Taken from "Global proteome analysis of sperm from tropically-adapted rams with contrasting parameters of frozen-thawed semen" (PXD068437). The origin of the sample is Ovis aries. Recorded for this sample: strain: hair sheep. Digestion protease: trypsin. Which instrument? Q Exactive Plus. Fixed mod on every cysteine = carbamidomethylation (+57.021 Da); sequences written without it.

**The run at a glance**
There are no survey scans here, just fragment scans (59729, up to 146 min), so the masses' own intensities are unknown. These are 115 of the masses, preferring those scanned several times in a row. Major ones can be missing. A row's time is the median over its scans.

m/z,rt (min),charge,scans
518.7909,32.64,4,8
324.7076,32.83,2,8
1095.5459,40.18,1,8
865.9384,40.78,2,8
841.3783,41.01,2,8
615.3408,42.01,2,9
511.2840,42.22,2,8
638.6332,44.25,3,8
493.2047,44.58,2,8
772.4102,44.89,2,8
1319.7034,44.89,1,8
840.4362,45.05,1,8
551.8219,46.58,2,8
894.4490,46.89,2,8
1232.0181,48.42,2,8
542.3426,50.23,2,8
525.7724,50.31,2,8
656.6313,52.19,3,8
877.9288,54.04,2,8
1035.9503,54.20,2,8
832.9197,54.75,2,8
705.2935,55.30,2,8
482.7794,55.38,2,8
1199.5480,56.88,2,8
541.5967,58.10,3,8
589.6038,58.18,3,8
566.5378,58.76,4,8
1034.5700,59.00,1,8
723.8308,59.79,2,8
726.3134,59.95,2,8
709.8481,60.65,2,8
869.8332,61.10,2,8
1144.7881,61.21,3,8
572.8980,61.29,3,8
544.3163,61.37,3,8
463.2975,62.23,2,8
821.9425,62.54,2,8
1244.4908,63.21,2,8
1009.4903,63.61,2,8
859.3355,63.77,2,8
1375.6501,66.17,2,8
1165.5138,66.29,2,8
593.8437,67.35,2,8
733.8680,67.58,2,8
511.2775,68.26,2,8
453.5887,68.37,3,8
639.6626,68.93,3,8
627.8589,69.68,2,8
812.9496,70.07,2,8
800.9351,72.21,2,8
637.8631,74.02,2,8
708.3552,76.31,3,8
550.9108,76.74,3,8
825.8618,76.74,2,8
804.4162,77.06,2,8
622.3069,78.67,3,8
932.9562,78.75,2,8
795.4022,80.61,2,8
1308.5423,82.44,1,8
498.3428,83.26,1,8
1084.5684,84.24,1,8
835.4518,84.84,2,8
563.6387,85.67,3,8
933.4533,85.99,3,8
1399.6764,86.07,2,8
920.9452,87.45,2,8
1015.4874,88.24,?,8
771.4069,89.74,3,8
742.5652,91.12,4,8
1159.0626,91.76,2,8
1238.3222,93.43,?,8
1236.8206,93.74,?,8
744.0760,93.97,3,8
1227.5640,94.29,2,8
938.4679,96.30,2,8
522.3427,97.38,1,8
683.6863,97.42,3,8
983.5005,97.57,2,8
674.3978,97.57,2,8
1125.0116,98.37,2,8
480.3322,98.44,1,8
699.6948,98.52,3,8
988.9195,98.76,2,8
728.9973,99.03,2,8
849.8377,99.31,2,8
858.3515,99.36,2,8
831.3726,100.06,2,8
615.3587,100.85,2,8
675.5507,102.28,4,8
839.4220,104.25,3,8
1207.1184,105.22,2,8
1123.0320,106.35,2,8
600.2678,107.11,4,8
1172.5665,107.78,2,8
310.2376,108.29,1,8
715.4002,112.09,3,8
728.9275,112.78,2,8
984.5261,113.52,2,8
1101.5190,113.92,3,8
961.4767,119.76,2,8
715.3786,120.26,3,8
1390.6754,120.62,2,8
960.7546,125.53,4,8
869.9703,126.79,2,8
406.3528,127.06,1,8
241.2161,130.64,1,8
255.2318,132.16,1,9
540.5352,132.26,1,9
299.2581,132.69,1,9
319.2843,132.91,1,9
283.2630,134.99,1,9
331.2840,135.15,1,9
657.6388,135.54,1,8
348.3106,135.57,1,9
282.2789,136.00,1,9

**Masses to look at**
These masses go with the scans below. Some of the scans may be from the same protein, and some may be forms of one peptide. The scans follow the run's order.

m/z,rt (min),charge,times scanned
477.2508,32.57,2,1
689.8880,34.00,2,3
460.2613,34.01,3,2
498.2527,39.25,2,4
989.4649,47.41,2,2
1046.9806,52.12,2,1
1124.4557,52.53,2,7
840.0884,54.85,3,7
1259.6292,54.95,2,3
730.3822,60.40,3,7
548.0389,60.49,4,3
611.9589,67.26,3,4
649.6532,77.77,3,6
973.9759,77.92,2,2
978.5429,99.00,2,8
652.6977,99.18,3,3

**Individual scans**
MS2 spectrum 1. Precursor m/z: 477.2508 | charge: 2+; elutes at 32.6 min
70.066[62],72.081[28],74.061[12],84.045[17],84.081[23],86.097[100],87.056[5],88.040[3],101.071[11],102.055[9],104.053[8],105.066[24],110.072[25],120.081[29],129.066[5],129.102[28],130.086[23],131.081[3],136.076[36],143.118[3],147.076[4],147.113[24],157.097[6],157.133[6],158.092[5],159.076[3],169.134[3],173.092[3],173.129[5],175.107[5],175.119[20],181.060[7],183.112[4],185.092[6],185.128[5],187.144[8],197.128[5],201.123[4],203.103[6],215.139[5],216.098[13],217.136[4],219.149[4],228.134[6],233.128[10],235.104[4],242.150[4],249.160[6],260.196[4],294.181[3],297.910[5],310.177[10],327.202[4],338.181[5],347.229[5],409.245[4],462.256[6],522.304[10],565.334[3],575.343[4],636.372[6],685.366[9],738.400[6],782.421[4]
Peptide call: SQYLDSLK, probable
Fragment ions:
y1 147.113
y2 260.196
y3 347.229
y4 462.256
y5 575.343
y6 738.400
b2 216.098
y1-H2O 129.102
y1-NH3 130.086
immonium Q-NH3 84.045
immonium K-NH3 84.081
immonium L/I 86.097
immonium D 88.040
immonium Q 101.071
immonium Y 136.076

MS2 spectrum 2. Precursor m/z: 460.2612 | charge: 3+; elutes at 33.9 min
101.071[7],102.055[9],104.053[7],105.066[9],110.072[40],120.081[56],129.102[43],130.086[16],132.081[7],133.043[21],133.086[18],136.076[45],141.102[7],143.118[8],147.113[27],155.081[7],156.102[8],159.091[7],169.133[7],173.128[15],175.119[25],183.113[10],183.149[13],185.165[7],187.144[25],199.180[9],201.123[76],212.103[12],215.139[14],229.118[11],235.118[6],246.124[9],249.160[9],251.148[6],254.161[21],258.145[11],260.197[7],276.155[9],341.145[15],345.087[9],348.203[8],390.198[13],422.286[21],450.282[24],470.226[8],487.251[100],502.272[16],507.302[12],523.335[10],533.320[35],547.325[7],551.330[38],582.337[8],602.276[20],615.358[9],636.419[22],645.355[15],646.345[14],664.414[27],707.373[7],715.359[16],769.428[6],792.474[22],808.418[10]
Peptide call: RPPVTLLDPNEK, confident
Fragment ions:
y1 147.113
y2 276.155
y3 390.198
y4 487.251
y5 602.276
y6 715.359
b2 254.161
b4 450.282
b5 551.330
b6 664.414
y1-H2O 129.102
y1-NH3 130.086
y2-H2O 258.145
y4-NH3 470.226
b5-H2O 533.320
a4 422.286
a5 523.335
a6 636.419
internal PNE 341.145
immonium E 102.055

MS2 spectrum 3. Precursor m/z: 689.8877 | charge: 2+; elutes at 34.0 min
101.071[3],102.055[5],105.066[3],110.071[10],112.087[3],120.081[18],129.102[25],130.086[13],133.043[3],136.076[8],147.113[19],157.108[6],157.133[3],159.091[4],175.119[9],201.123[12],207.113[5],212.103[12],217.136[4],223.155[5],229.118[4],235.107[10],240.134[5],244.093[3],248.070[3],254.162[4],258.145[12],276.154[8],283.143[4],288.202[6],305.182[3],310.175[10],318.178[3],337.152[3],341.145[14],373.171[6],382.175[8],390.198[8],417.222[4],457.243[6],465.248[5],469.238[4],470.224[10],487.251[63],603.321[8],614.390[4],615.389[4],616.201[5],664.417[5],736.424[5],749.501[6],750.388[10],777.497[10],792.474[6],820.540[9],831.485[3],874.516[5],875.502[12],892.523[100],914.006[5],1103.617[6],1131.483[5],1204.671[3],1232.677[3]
The same neutral mass as scan 2, in a different charge state and at about the same time. Shared peaks include that scan's b2, b6, y1, y2, y3 and y4.
Peptide call: RPPVTLLDPNEK, confident
Fragment ions:
y1 147.113
y2 276.154
y3 390.198
y4 487.251
y8^2+ 465.248
b2 254.162
b6 664.417
b7 777.497
b8 892.523
b10 1103.617
b11 1232.677
y1-H2O 129.102
y1-NH3 130.086
y2-H2O 258.145
y3-NH3 373.171
y4-H2O 469.238
y4-NH3 470.224
y11-H2O 1204.671
y11-NH3^2+ 603.321
b8-H2O 874.516
b8-NH3 875.502
a7 749.501
internal VT 201.123
internal PN 212.103
internal LD 229.118
internal NE 244.093
internal PNE 341.145
immonium E 102.055
immonium R-NH3 112.087

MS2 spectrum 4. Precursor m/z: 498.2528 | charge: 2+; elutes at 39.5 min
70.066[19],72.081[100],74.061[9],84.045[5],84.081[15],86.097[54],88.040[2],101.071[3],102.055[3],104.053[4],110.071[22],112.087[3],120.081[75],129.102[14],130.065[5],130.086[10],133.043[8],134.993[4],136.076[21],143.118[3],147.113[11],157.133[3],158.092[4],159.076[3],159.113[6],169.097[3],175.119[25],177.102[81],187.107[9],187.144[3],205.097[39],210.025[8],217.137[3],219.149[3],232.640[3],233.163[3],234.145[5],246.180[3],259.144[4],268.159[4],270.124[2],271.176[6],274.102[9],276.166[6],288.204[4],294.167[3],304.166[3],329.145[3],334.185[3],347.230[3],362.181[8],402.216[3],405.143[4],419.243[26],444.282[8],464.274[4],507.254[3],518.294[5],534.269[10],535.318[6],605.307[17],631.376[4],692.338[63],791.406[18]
Peptide call: GFVSADMIR, confident
Fragment ions:
y1 175.119
y2 288.204
y3 419.243
y4 534.269
y5 605.307
y6 692.338
y7 791.406
b2 205.097
b3 304.166
y1-NH3 158.092
y2-NH3 271.176
y3-NH3 402.216
a2 177.102
internal SA 159.076
internal VS-CO 159.113
internal VS-H2O 169.097
internal VS 187.107
internal SAD 274.102
internal SADM 405.143
immonium V 72.081
immonium L/I 86.097
immonium D 88.040
immonium M 104.053
immonium R-NH3 112.087
immonium F 120.081

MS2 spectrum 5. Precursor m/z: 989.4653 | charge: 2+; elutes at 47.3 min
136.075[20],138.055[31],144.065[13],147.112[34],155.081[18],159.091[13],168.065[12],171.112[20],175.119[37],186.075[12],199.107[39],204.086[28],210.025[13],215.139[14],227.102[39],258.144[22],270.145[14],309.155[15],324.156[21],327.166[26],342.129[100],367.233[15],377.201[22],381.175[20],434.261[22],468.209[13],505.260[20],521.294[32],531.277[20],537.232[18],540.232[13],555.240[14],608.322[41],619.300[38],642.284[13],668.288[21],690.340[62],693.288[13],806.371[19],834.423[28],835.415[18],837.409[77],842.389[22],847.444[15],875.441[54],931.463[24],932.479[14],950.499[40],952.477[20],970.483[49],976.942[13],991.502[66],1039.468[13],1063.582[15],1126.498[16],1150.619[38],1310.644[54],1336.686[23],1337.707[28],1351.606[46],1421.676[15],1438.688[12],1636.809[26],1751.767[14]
Peptide call: PEDPTQCSLLFANQTEK, confident
Fragment ions:
y1 147.112
y3 377.201
y4 505.260
y5 619.300
y6 690.340
y7 837.409
y8 950.499
y9 1063.582
y10 1150.619
y11 1310.644
y12 1438.688
y14 1636.809
b2 227.102
b3 342.129
b5 540.232
b6 668.288
y2-H2O 258.144
y8-H2O 932.479
y12-NH3 1421.676
a2 199.107
internal PTQ-H2O 309.155
internal PTQ 327.166

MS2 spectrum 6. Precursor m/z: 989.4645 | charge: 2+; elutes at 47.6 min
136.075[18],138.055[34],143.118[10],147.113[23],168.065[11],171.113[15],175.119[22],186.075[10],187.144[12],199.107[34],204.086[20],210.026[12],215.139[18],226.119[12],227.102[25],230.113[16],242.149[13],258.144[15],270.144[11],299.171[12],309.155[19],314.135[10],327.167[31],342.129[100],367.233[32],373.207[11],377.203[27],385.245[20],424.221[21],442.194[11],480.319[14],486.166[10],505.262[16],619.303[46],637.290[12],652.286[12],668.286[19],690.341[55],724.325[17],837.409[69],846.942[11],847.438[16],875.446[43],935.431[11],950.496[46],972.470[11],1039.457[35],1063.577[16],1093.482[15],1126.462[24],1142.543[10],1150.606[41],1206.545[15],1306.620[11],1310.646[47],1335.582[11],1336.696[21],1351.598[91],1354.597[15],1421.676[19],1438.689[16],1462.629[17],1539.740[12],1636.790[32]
The same precursor as scan 5 and at about the same time. Recurring here: that scan's y6, y7, y8, y9, y10, y11, y12 and y14.
Peptide call: PEDPTQCSLLFANQTEK, confident
Fragment ions:
y1 147.113
y3 377.203
y4 505.262
y5 619.303
y6 690.341
y7 837.409
y8 950.496
y9 1063.577
y10 1150.606
y11 1310.646
y12 1438.689
y13 1539.740
y14 1636.790
b2 227.102
b3 342.129
b6 668.286
y2-H2O 258.144
y12-NH3 1421.676
a2 199.107
a3 314.135
internal TQ 230.113
internal PTQ-H2O 309.155
internal PTQ 327.167
internal DPTQ 442.194

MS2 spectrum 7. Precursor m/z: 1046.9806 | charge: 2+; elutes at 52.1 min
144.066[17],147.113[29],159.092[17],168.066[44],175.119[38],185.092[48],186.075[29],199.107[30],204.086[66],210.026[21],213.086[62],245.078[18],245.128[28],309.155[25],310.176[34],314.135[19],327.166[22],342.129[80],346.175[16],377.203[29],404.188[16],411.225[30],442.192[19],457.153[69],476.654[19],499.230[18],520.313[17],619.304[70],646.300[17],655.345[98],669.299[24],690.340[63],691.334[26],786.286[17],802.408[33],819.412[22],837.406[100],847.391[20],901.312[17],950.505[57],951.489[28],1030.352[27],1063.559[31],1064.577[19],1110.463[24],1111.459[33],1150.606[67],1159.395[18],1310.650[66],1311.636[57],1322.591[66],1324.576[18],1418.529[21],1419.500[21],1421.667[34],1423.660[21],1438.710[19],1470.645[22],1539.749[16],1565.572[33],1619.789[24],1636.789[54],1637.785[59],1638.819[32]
Compared with scan 5, the neutral mass is about 115.03 Da heavier. Recurring here: scan 5's y6, y7, y8, y9, y10, y11, y12 and y14. Shifted by that mass: scan 5's b2 to 342.129 (b3 here), b3 to 457.153 (b4 here).
Peptide call: DPEDPTQCSLLFANQTEK, confident
Fragment ions:
y1 147.113
y3 377.203
y5 619.304
y6 690.340
y7 837.406
y8 950.505
y9 1063.559
y10 1150.606
y11 1310.650
y12 1438.710
y13 1539.749
y14 1636.789
b2 213.086
b3 342.129
b4 457.153
y7-H2O 819.412
y12-NH3 1421.667
y14-NH3 1619.789
a2 185.092
a3 314.135
internal PT 199.107
internal ED 245.078
internal PTQ-H2O 309.155
internal PTQ 327.166
internal DPTQ 442.192
y14 isotope 1637.785

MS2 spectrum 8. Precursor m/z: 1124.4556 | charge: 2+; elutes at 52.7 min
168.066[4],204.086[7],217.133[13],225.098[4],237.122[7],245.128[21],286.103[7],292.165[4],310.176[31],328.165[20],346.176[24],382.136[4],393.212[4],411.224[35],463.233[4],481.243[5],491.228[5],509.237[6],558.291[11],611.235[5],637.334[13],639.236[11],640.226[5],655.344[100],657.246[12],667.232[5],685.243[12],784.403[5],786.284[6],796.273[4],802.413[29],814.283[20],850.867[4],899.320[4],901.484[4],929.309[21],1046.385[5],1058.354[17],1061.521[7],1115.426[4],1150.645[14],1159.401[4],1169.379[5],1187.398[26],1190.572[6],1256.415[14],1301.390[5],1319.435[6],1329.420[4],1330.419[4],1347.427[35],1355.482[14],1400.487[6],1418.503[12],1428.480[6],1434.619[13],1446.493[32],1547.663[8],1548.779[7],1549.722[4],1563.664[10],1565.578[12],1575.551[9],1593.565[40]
Peptide call: unidentified

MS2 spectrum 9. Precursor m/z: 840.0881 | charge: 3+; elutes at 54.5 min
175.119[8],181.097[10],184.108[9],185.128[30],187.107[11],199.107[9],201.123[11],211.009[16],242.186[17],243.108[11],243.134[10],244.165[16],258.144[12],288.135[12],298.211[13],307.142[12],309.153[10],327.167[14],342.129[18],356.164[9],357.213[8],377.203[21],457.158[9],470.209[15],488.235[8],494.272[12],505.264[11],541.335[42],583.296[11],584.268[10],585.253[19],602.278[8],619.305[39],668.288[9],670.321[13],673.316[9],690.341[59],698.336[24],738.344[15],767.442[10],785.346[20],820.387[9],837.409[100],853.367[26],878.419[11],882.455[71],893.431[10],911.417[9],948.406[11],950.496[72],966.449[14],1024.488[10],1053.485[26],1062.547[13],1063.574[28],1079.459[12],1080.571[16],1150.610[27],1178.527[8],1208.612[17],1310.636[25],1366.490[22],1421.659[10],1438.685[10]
Relative to scan 7, the neutral mass is about 425.30 Da heavier. Shared peaks include scan 7's y5, y6, y7, y8, y9, y10, y11 and y12. Shifted by that mass: scan 7's b3 to 767.442 (b7 here), b4 to 882.455 (b8 here).
Peptide call: AILKDPEDPTQCSLLFANQTEK, confident
Fragment ions:
y3 377.203
y4 505.264
y5 619.305
y6 690.341
y7 837.409
y8 950.496
y9 1063.574
y10 1150.610
y11 1310.636
y12 1438.685
b2 185.128
b3 298.211
b5 541.335
b7 767.442
b8 882.455
b10 1080.571
b11 1208.612
y2-H2O 258.144
y4-NH3 488.235
y5-NH3 602.278
y6-NH3 673.316
y7-NH3 820.387
y12-NH3 1421.659
b10-H2O 1062.547
internal PT-H2O 181.097
internal PT 199.107
internal SL 201.123
internal LK 242.186
internal NQ 243.108
internal PTQ-H2O 309.153
internal PTQ 327.167
internal DPE 342.129
internal LKD 357.213
internal DPED 457.158
internal PEDPTQ 668.288

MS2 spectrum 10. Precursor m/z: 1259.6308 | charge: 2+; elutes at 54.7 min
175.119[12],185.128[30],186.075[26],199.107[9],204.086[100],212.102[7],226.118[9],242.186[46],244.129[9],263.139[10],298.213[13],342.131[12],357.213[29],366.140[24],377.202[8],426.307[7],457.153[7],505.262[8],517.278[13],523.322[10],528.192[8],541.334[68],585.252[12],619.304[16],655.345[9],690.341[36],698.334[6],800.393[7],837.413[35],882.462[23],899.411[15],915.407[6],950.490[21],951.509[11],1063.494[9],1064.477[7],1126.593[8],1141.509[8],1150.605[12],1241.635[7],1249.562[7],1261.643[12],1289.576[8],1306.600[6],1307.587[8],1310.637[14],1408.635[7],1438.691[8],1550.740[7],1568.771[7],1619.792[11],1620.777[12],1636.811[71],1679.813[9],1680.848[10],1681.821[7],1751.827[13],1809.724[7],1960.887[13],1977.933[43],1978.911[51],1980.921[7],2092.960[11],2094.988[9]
The same neutral mass as scan 9, in a different charge state and at about the same time. Shared peaks include scan 9's y4, y5, y6, y7, y8, y10, y11 and y12.
Peptide call: AILKDPEDPTQCSLLFANQTEK, confident
Fragment ions:
y3 377.202
y4 505.262
y5 619.304
y6 690.341
y7 837.413
y8 950.490
y10 1150.605
y11 1310.637
y12 1438.691
y14 1636.811
y15 1751.827
y17 1977.933
y18 2092.960
b2 185.128
b3 298.213
b4 426.307
b5 541.334
b8 882.462
b14 1568.771
b15 1681.821
y14-NH3 1619.792
y17-NH3 1960.887
b5-H2O 523.322
b14-H2O 1550.740
internal PT 199.107
internal LK 242.186
internal KD 244.129
internal DPE 342.131
internal LKD 357.213
internal DPED 457.153

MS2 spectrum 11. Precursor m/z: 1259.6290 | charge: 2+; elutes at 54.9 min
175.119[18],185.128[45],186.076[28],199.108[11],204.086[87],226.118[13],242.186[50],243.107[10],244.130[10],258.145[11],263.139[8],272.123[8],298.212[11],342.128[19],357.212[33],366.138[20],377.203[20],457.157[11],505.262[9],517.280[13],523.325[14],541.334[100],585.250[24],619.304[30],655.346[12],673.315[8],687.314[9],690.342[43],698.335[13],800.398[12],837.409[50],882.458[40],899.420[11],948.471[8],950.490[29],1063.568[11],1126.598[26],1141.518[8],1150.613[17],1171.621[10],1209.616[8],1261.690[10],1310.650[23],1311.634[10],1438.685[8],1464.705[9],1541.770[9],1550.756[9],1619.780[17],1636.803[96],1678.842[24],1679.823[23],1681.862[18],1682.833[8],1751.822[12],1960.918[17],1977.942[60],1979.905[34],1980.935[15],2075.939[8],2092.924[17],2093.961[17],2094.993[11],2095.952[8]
Same neutral mass as scan 9, at another charge and at about the same time. Recurring here: that scan's y5, y6, y7, y8, y9, y10, y11 and y12.
Peptide call: AILKDPEDPTQCSLLFANQTEK, confident
Fragment ions:
y3 377.203
y4 505.262
y5 619.304
y6 690.342
y7 837.409
y8 950.490
y9 1063.568
y10 1150.613
y11 1310.650
y12 1438.685
y14 1636.803
y15 1751.822
y17 1977.942
y18 2092.924
b2 185.128
b3 298.212
b5 541.334
b8 882.458
b15 1681.862
y2-H2O 258.145
y6-NH3 673.315
y14-NH3 1619.780
y17-NH3 1960.918
y18-NH3 2075.939
b5-H2O 523.325
b14-H2O 1550.756
internal PT 199.108
internal LK 242.186
internal NQ 243.107
internal KD 244.130
internal DPE 342.128
internal LKD 357.212
internal DPED 457.157
internal PTQCSL 687.314

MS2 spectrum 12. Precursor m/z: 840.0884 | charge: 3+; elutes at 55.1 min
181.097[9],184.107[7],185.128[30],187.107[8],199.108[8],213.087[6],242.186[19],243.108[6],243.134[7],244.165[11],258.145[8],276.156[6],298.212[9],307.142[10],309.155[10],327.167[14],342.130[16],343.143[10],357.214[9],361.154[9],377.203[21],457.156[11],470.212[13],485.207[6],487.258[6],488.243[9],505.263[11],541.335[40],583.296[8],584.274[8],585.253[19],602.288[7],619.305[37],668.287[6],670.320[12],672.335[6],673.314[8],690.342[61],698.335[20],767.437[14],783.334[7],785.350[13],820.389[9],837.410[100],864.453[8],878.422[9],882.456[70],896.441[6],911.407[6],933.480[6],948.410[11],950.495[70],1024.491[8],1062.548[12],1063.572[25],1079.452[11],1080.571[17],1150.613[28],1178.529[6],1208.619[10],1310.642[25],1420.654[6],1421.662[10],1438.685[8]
Same neutral mass as scan 11, in a different charge state and at about the same time. Recurring here: that scan's y4, y5, y6, y7, y8, y9, y10 and y11.
Peptide call: AILKDPEDPTQCSLLFANQTEK, confident
Fragment ions:
y2 276.156
y3 377.203
y4 505.263
y5 619.305
y6 690.342
y7 837.410
y8 950.495
y9 1063.572
y10 1150.613
y11 1310.642
b2 185.128
b3 298.212
b5 541.335
b7 767.437
b8 882.456
b11 1208.619
y2-H2O 258.145
y6-H2O 672.335
y6-NH3 673.314
y7-NH3 820.389
y12-NH3 1421.662
b8-H2O 864.453
b10-H2O 1062.548
internal PT-H2O 181.097
internal PT 199.108
internal DP 213.087
internal LK 242.186
internal NQ 243.108
internal PTQ-H2O 309.155
internal PTQ 327.167
internal DPE 342.130
internal CSL-H2O 343.143
internal LKD 357.214
internal CSL 361.154
internal DPED 457.156
internal PEDPTQ 668.287

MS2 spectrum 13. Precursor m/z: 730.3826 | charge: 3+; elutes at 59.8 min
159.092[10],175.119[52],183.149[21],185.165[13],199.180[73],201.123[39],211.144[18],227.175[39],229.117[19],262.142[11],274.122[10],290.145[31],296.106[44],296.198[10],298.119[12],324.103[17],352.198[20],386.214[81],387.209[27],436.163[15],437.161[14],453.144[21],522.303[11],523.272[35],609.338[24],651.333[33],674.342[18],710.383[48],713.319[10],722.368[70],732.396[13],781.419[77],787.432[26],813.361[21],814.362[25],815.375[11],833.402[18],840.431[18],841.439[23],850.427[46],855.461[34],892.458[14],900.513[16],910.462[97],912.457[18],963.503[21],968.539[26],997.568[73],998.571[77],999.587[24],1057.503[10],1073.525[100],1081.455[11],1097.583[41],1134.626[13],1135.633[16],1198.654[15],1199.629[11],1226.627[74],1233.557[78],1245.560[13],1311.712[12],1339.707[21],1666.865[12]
Peptide call: DIILREDLEELQAQHPNR, confident
Fragment ions:
y1 175.119
y3 386.214
y4 523.272
y4^2+ 262.142
y5 651.333
y6 722.368
y7 850.427
y8 963.503
b2 229.117
b7 855.461
b8 968.539
b9 1097.583
b10 1226.627
b11 1339.707
b14 1666.865
y7-NH3 833.402
a2 201.123
a11 1311.712

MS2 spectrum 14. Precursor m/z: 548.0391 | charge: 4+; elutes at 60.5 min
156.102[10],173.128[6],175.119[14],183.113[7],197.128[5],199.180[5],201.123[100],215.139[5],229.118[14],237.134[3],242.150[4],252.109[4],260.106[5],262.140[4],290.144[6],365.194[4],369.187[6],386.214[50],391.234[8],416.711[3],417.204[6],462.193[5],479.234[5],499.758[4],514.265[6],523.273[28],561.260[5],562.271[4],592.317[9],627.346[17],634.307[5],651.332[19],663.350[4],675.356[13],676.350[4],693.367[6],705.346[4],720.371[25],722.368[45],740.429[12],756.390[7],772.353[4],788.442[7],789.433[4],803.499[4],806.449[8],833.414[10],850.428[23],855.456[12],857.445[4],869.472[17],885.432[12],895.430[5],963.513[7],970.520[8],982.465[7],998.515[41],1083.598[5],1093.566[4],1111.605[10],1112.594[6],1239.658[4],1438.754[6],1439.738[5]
Same neutral mass as scan 13, at another charge. The peaks in common include that scan's y1, y3, y4, y4^2+, y5, y6, y7 and y8.
Peptide call: DIILREDLEELQAQHPNR, confident
Fragment ions:
y1 175.119
y3 386.214
y4 523.273
y4^2+ 262.140
y5 651.332
y6 722.368
y7 850.428
y8 963.513
b2 229.118
b6 740.429
b7 855.456
y3-NH3 369.187
y5-NH3 634.307
y6-NH3 705.346
y7-NH3^2+ 417.204
a2 201.123
internal LQ 242.150
internal LRED 514.265

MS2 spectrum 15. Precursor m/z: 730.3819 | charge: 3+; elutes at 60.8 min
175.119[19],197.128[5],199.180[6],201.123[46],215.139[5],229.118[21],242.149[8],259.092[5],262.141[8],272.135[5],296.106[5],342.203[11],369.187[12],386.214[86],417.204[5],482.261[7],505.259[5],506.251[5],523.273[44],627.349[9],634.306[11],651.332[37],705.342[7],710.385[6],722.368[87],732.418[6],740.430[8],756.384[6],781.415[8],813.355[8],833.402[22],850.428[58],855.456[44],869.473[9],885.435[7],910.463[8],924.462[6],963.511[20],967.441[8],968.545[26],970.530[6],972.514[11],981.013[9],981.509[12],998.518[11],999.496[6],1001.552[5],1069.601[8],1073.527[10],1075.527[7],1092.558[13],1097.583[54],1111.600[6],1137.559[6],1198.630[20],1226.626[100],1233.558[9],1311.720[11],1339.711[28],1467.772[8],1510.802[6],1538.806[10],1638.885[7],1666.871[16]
Same precursor as scan 13. Recurring here: scan 13's y1, y3, y4, y4^2+, y5, y6, y7 and y8.
Peptide call: DIILREDLEELQAQHPNR, confident
Fragment ions:
y1 175.119
y3 386.214
y4 523.273
y4^2+ 262.141
y5 651.332
y6 722.368
y7 850.428
y8 963.511
y8^2+ 482.261
y9 1092.558
y16^2+ 981.013
b2 229.118
b3 342.203
b6 740.430
b7 855.456
b8 968.545
b9 1097.583
b10 1226.626
b11 1339.711
b12 1467.772
b13 1538.806
b14 1666.871
y2-NH3 272.135
y3-NH3 369.187
y4-NH3 506.251
y5-NH3 634.306
y6-NH3 705.342
y7-NH3 833.402
y7-NH3^2+ 417.204
y9-NH3 1075.527
b17-NH3^2+ 999.496
a2 201.123
a10 1198.630
a11 1311.720
a13 1510.802
internal LQ 242.149
internal EE 259.092
y16^2+ isotope 981.509

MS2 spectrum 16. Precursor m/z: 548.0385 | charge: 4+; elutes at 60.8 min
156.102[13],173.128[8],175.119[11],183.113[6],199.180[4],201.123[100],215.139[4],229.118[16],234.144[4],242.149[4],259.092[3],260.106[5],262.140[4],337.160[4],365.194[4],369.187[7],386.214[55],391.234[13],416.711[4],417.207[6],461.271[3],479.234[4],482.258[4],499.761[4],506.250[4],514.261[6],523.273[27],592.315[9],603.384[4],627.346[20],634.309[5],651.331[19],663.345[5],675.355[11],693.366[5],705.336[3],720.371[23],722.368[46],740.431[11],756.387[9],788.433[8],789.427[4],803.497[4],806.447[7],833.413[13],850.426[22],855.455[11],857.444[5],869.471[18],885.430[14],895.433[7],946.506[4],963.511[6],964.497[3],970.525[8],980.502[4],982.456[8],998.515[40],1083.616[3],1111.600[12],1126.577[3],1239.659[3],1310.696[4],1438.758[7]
Same neutral mass as scan 15, at another charge and at about the same time. The peaks in common include that scan's y3, y4, y4^2+, y5, y6, y7, y8 and y8^2+.
Peptide call: DIILREDLEELQAQHPNR, confident
Fragment ions:
y1 175.119
y3 386.214
y4 523.273
y4^2+ 262.140
y5 651.331
y6 722.368
y7 850.426
y8 963.511
y8^2+ 482.258
b2 229.118
b6 740.431
b7 855.455
y3-NH3 369.187
y4-NH3 506.250
y5-NH3 634.309
y6-NH3 705.336
y7-NH3^2+ 417.207
a2 201.123
internal LQ 242.149
internal EE 259.092
internal AQH 337.160
internal LRED 514.261

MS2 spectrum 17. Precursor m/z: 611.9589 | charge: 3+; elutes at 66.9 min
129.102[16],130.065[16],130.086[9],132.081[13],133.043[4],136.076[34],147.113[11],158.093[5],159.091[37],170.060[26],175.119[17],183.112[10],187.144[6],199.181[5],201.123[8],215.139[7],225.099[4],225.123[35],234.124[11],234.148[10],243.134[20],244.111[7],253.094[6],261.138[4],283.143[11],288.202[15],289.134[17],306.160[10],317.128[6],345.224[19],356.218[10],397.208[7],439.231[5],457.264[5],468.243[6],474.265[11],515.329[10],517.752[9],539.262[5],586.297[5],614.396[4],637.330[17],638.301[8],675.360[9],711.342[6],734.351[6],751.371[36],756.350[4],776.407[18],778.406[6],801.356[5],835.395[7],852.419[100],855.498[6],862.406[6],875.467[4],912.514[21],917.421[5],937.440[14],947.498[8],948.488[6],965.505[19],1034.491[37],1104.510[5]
Peptide call: WFTLDHPPEGWAYSK, confident
Fragment ions:
y1 147.113
y2 234.148
y3 397.208
y4 468.243
y6 711.342
y8 937.440
y9 1034.491
y9^2+ 517.752
y1-H2O 129.102
y1-NH3 130.086
a2 306.160
immonium Y 136.076
immonium W 159.091

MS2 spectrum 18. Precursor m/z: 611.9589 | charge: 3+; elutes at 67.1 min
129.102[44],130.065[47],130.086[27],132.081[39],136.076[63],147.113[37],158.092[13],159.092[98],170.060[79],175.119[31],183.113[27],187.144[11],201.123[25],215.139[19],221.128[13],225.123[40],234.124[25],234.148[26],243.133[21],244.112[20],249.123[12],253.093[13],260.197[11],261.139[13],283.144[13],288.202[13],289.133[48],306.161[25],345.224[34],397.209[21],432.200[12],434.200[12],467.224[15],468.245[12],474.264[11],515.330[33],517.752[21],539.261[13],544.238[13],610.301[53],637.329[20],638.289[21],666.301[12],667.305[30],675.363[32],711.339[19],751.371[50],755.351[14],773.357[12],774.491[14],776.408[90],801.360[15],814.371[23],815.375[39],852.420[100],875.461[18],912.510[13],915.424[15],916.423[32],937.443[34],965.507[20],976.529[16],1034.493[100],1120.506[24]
The same precursor as scan 17 and at about the same time. The peaks in common include scan 17's y1, y2, y3, y4, y6, y8, y9 and y9^2+.
Peptide call: WFTLDHPPEGWAYSK, confident
Fragment ions:
y1 147.113
y2 234.148
y3 397.209
y4 468.245
y6 711.339
y8 937.443
y9 1034.493
y9^2+ 517.752
y12^3+ 467.224
y1-H2O 129.102
y1-NH3 130.086
a2 306.161
internal PPEGWA 638.289
immonium Y 136.076
immonium W 159.092

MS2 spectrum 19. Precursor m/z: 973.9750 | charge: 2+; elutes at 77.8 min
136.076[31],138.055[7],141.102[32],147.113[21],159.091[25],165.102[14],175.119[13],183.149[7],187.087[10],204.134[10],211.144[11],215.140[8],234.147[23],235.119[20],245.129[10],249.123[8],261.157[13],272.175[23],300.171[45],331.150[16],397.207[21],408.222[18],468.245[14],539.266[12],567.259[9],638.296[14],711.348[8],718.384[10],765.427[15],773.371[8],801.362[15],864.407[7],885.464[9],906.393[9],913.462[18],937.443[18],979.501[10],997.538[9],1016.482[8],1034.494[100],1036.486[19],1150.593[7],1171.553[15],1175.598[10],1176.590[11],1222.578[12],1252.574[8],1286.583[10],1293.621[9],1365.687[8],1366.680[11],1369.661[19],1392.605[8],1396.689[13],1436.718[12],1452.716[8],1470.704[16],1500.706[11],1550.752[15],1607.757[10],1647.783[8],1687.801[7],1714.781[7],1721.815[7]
Against scan 17, this peptide measures about 113.08 Da heavier. Shared peaks include scan 17's y1, y2, y3, y4, y6, y8 and y9.
Peptide call: LWFTLDHPPEGWAYSK, confident
Fragment ions:
y1 147.113
y2 234.147
y3 397.207
y4 468.245
y6 711.348
y8 937.443
y9 1034.494
y10 1171.553
y11 1286.583
y13 1500.706
y14 1647.783
b2 300.171
b7 913.462
b11 1293.621
b13 1550.752
y9-H2O 1016.482
a2 272.175
a7 885.464
internal TL 215.140
internal HP 235.119
internal FT 249.123
internal PPEGW 567.259
internal PPEGWA 638.296
immonium Y 136.076
immonium W 159.091

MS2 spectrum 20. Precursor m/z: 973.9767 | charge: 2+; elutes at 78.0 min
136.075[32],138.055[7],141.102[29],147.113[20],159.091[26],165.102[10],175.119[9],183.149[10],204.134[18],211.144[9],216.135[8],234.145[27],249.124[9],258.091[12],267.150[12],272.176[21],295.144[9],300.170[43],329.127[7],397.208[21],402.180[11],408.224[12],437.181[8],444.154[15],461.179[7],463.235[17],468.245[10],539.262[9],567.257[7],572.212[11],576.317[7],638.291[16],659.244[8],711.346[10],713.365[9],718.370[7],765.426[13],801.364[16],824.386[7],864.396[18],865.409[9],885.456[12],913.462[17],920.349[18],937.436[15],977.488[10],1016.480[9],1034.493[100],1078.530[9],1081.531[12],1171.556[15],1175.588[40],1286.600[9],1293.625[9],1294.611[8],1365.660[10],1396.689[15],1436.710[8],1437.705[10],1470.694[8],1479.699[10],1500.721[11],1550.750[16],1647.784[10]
The same precursor as scan 19 and at about the same time. The peaks in common include scan 19's y4, y6, y8, y9, y10, y11, y13 and y14.
Peptide call: LWFTLDHPPEGWAYSK, confident
Fragment ions:
y1 147.113
y2 234.145
y3 397.208
y4 468.245
y6 711.346
y8 937.436
y9 1034.493
y10 1171.556
y11 1286.600
y13 1500.721
y14 1647.784
y14^2+ 824.386
b2 300.170
b7 913.462
b11 1293.625
b12 1479.699
b13 1550.750
y2-H2O 216.135
y9-H2O 1016.480
a2 272.176
a7 885.456
internal FT 249.124
internal PPEGW 567.257
internal PPEGWA 638.291
immonium Y 136.075
immonium W 159.091

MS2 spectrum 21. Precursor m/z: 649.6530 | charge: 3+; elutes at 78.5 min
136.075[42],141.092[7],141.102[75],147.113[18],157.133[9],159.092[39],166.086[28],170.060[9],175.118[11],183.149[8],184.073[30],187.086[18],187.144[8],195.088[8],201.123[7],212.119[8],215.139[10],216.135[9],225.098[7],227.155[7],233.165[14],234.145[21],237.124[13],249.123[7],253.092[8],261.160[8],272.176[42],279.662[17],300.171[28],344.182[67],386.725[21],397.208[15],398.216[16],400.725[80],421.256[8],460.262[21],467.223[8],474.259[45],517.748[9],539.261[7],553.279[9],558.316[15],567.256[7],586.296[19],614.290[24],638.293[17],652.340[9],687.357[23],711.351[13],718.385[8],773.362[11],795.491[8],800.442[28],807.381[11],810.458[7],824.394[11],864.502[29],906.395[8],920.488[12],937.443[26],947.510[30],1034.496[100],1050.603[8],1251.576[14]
The same neutral mass as scan 20, in a different charge state. The peaks in common include scan 20's b2, y1, y2, y3, y6, y8, y9 and y14^2+.
Peptide call: LWFTLDHPPEGWAYSK, probable
Fragment ions:
y1 147.113
y2 234.145
y3 397.208
y6 711.351
y8 937.443
y9 1034.496
y9^2+ 517.748
y14^2+ 824.394
b2 300.171
y2-H2O 216.135
a2 272.176
internal TLDH 467.223
internal PPEGW 567.256
internal PPEGWA 638.293
immonium Y 136.075
immonium W 159.092

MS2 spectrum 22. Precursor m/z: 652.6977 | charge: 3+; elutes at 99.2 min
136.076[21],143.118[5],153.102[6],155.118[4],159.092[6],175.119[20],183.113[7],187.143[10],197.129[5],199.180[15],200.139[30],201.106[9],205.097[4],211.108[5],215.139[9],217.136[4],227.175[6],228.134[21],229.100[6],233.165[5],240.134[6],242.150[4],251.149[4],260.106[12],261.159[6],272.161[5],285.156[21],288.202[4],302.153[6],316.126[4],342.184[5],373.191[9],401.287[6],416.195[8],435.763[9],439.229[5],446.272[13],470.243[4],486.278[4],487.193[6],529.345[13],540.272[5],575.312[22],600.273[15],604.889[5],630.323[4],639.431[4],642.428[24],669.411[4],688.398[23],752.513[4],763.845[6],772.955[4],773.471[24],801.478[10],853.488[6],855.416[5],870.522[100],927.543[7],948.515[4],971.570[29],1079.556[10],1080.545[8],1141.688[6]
Peptide call: NLGMIAGGTGITPMLQLIR, confident
Fragment ions:
y1 175.119
y2 288.202
y3 401.287
y4 529.345
y5 642.428
y6 773.471
y7 870.522
y7^2+ 435.763
y8 971.570
b2 228.134
b3 285.156
b4 416.195
y7-NH3 853.488
b2-NH3 211.108
a2 200.139
internal IT-CO 187.143
internal IT-H2O 197.129
internal LI-CO 199.180
internal PM-CO 201.106
internal IT 215.139
internal LI 227.175
internal PM 229.100
internal LQ 242.150
internal TGI 272.161
internal LGM 302.153
internal PML 342.184
internal MLQ 373.191
internal PMLQ 470.243

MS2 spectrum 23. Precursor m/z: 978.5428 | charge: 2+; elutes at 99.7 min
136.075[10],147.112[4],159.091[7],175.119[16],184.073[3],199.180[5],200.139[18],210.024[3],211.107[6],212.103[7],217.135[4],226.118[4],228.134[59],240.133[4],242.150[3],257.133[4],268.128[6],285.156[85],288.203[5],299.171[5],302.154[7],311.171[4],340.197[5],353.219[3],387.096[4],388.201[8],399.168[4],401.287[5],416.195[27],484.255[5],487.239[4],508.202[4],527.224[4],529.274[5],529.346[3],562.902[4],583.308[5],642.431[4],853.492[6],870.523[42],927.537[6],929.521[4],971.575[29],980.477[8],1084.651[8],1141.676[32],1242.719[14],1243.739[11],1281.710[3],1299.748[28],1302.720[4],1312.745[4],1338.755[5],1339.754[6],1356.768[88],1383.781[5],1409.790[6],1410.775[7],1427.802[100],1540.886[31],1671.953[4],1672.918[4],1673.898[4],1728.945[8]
Same neutral mass as scan 22, in a different charge state. Recurring here: that scan's b4, y1, y2, y3, y4, y5, y7 and y8.
Peptide call: NLGMIAGGTGITPMLQLIR, confident
Fragment ions:
y1 175.119
y2 288.203
y3 401.287
y4 529.346
y5 642.431
y7 870.523
y8 971.575
y9 1084.651
y10 1141.676
y11 1242.719
y12 1299.748
y13 1356.768
y14 1427.802
y15 1540.886
y17 1728.945
b2 228.134
b3 285.156
b4 416.195
b5 529.274
y7-NH3 853.492
y13-H2O 1338.755
y14-H2O 1409.790
y14-NH3 1410.775
b2-NH3 211.107
b3-NH3 268.128
b4-NH3 399.168
a2 200.139
a4 388.201
internal LQ 242.150
internal IAGG 299.171
internal LGM 302.154
y13-H2O isotope 1339.754

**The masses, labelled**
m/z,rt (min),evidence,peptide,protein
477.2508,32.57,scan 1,SQYLDSLK,NADH-cytochrome b5 reductase (A0A835ZX95)
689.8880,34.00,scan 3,RPPVTLLDPNEK,NADH-cytochrome b5 reductase (A0A835ZX95)
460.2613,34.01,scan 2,RPPVTLLDPNEK,NADH-cytochrome b5 reductase (A0A835ZX95)
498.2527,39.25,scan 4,GFVSADMIR,NADH-cytochrome b5 reductase (A0A835ZX95)
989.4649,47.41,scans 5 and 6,PEDPTQCSLLFANQTEK,NADH-cytochrome b5 reductase (A0A835ZX95)
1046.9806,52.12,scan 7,DPEDPTQCSLLFANQTEK,NADH-cytochrome b5 reductase (A0A835ZX95)
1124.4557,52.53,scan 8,unknown,-
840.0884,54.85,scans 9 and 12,AILKDPEDPTQCSLLFANQTEK,NADH-cytochrome b5 reductase (A0A835ZX95)
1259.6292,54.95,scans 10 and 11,AILKDPEDPTQCSLLFANQTEK,NADH-cytochrome b5 reductase (A0A835ZX95)
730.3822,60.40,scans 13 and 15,DIILREDLEELQAQHPNR,NADH-cytochrome b5 reductase (A0A835ZX95)
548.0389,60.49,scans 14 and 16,DIILREDLEELQAQHPNR,NADH-cytochrome b5 reductase (A0A835ZX95)
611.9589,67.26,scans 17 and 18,WFTLDHPPEGWAYSK,NADH-cytochrome b5 reductase (A0A835ZX95)
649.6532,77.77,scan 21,LWFTLDHPPEGWAYSK,NADH-cytochrome b5 reductase (A0A835ZX95)
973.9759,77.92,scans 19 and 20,LWFTLDHPPEGWAYSK,NADH-cytochrome b5 reductase (A0A835ZX95)
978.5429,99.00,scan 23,NLGMIAGGTGITPMLQLIR,NADH-cytochrome b5 reductase (A0A835ZX95)
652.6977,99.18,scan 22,NLGMIAGGTGITPMLQLIR,NADH-cytochrome b5 reductase (A0A835ZX95)

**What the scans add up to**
- Scans 1, 2, 3, 4, 5, 6, 7, 9, 10, 11, 12, 13, 14, 15, 16, 17, 18, 19, 20, 21, 22 and 23: 10 peptides of NADH-cytochrome b5 reductase (JEQ12_004036, A0A835ZX95). These scans cover residues 35-46, 132-139, 178-236 and 239-263 of its 305 residues.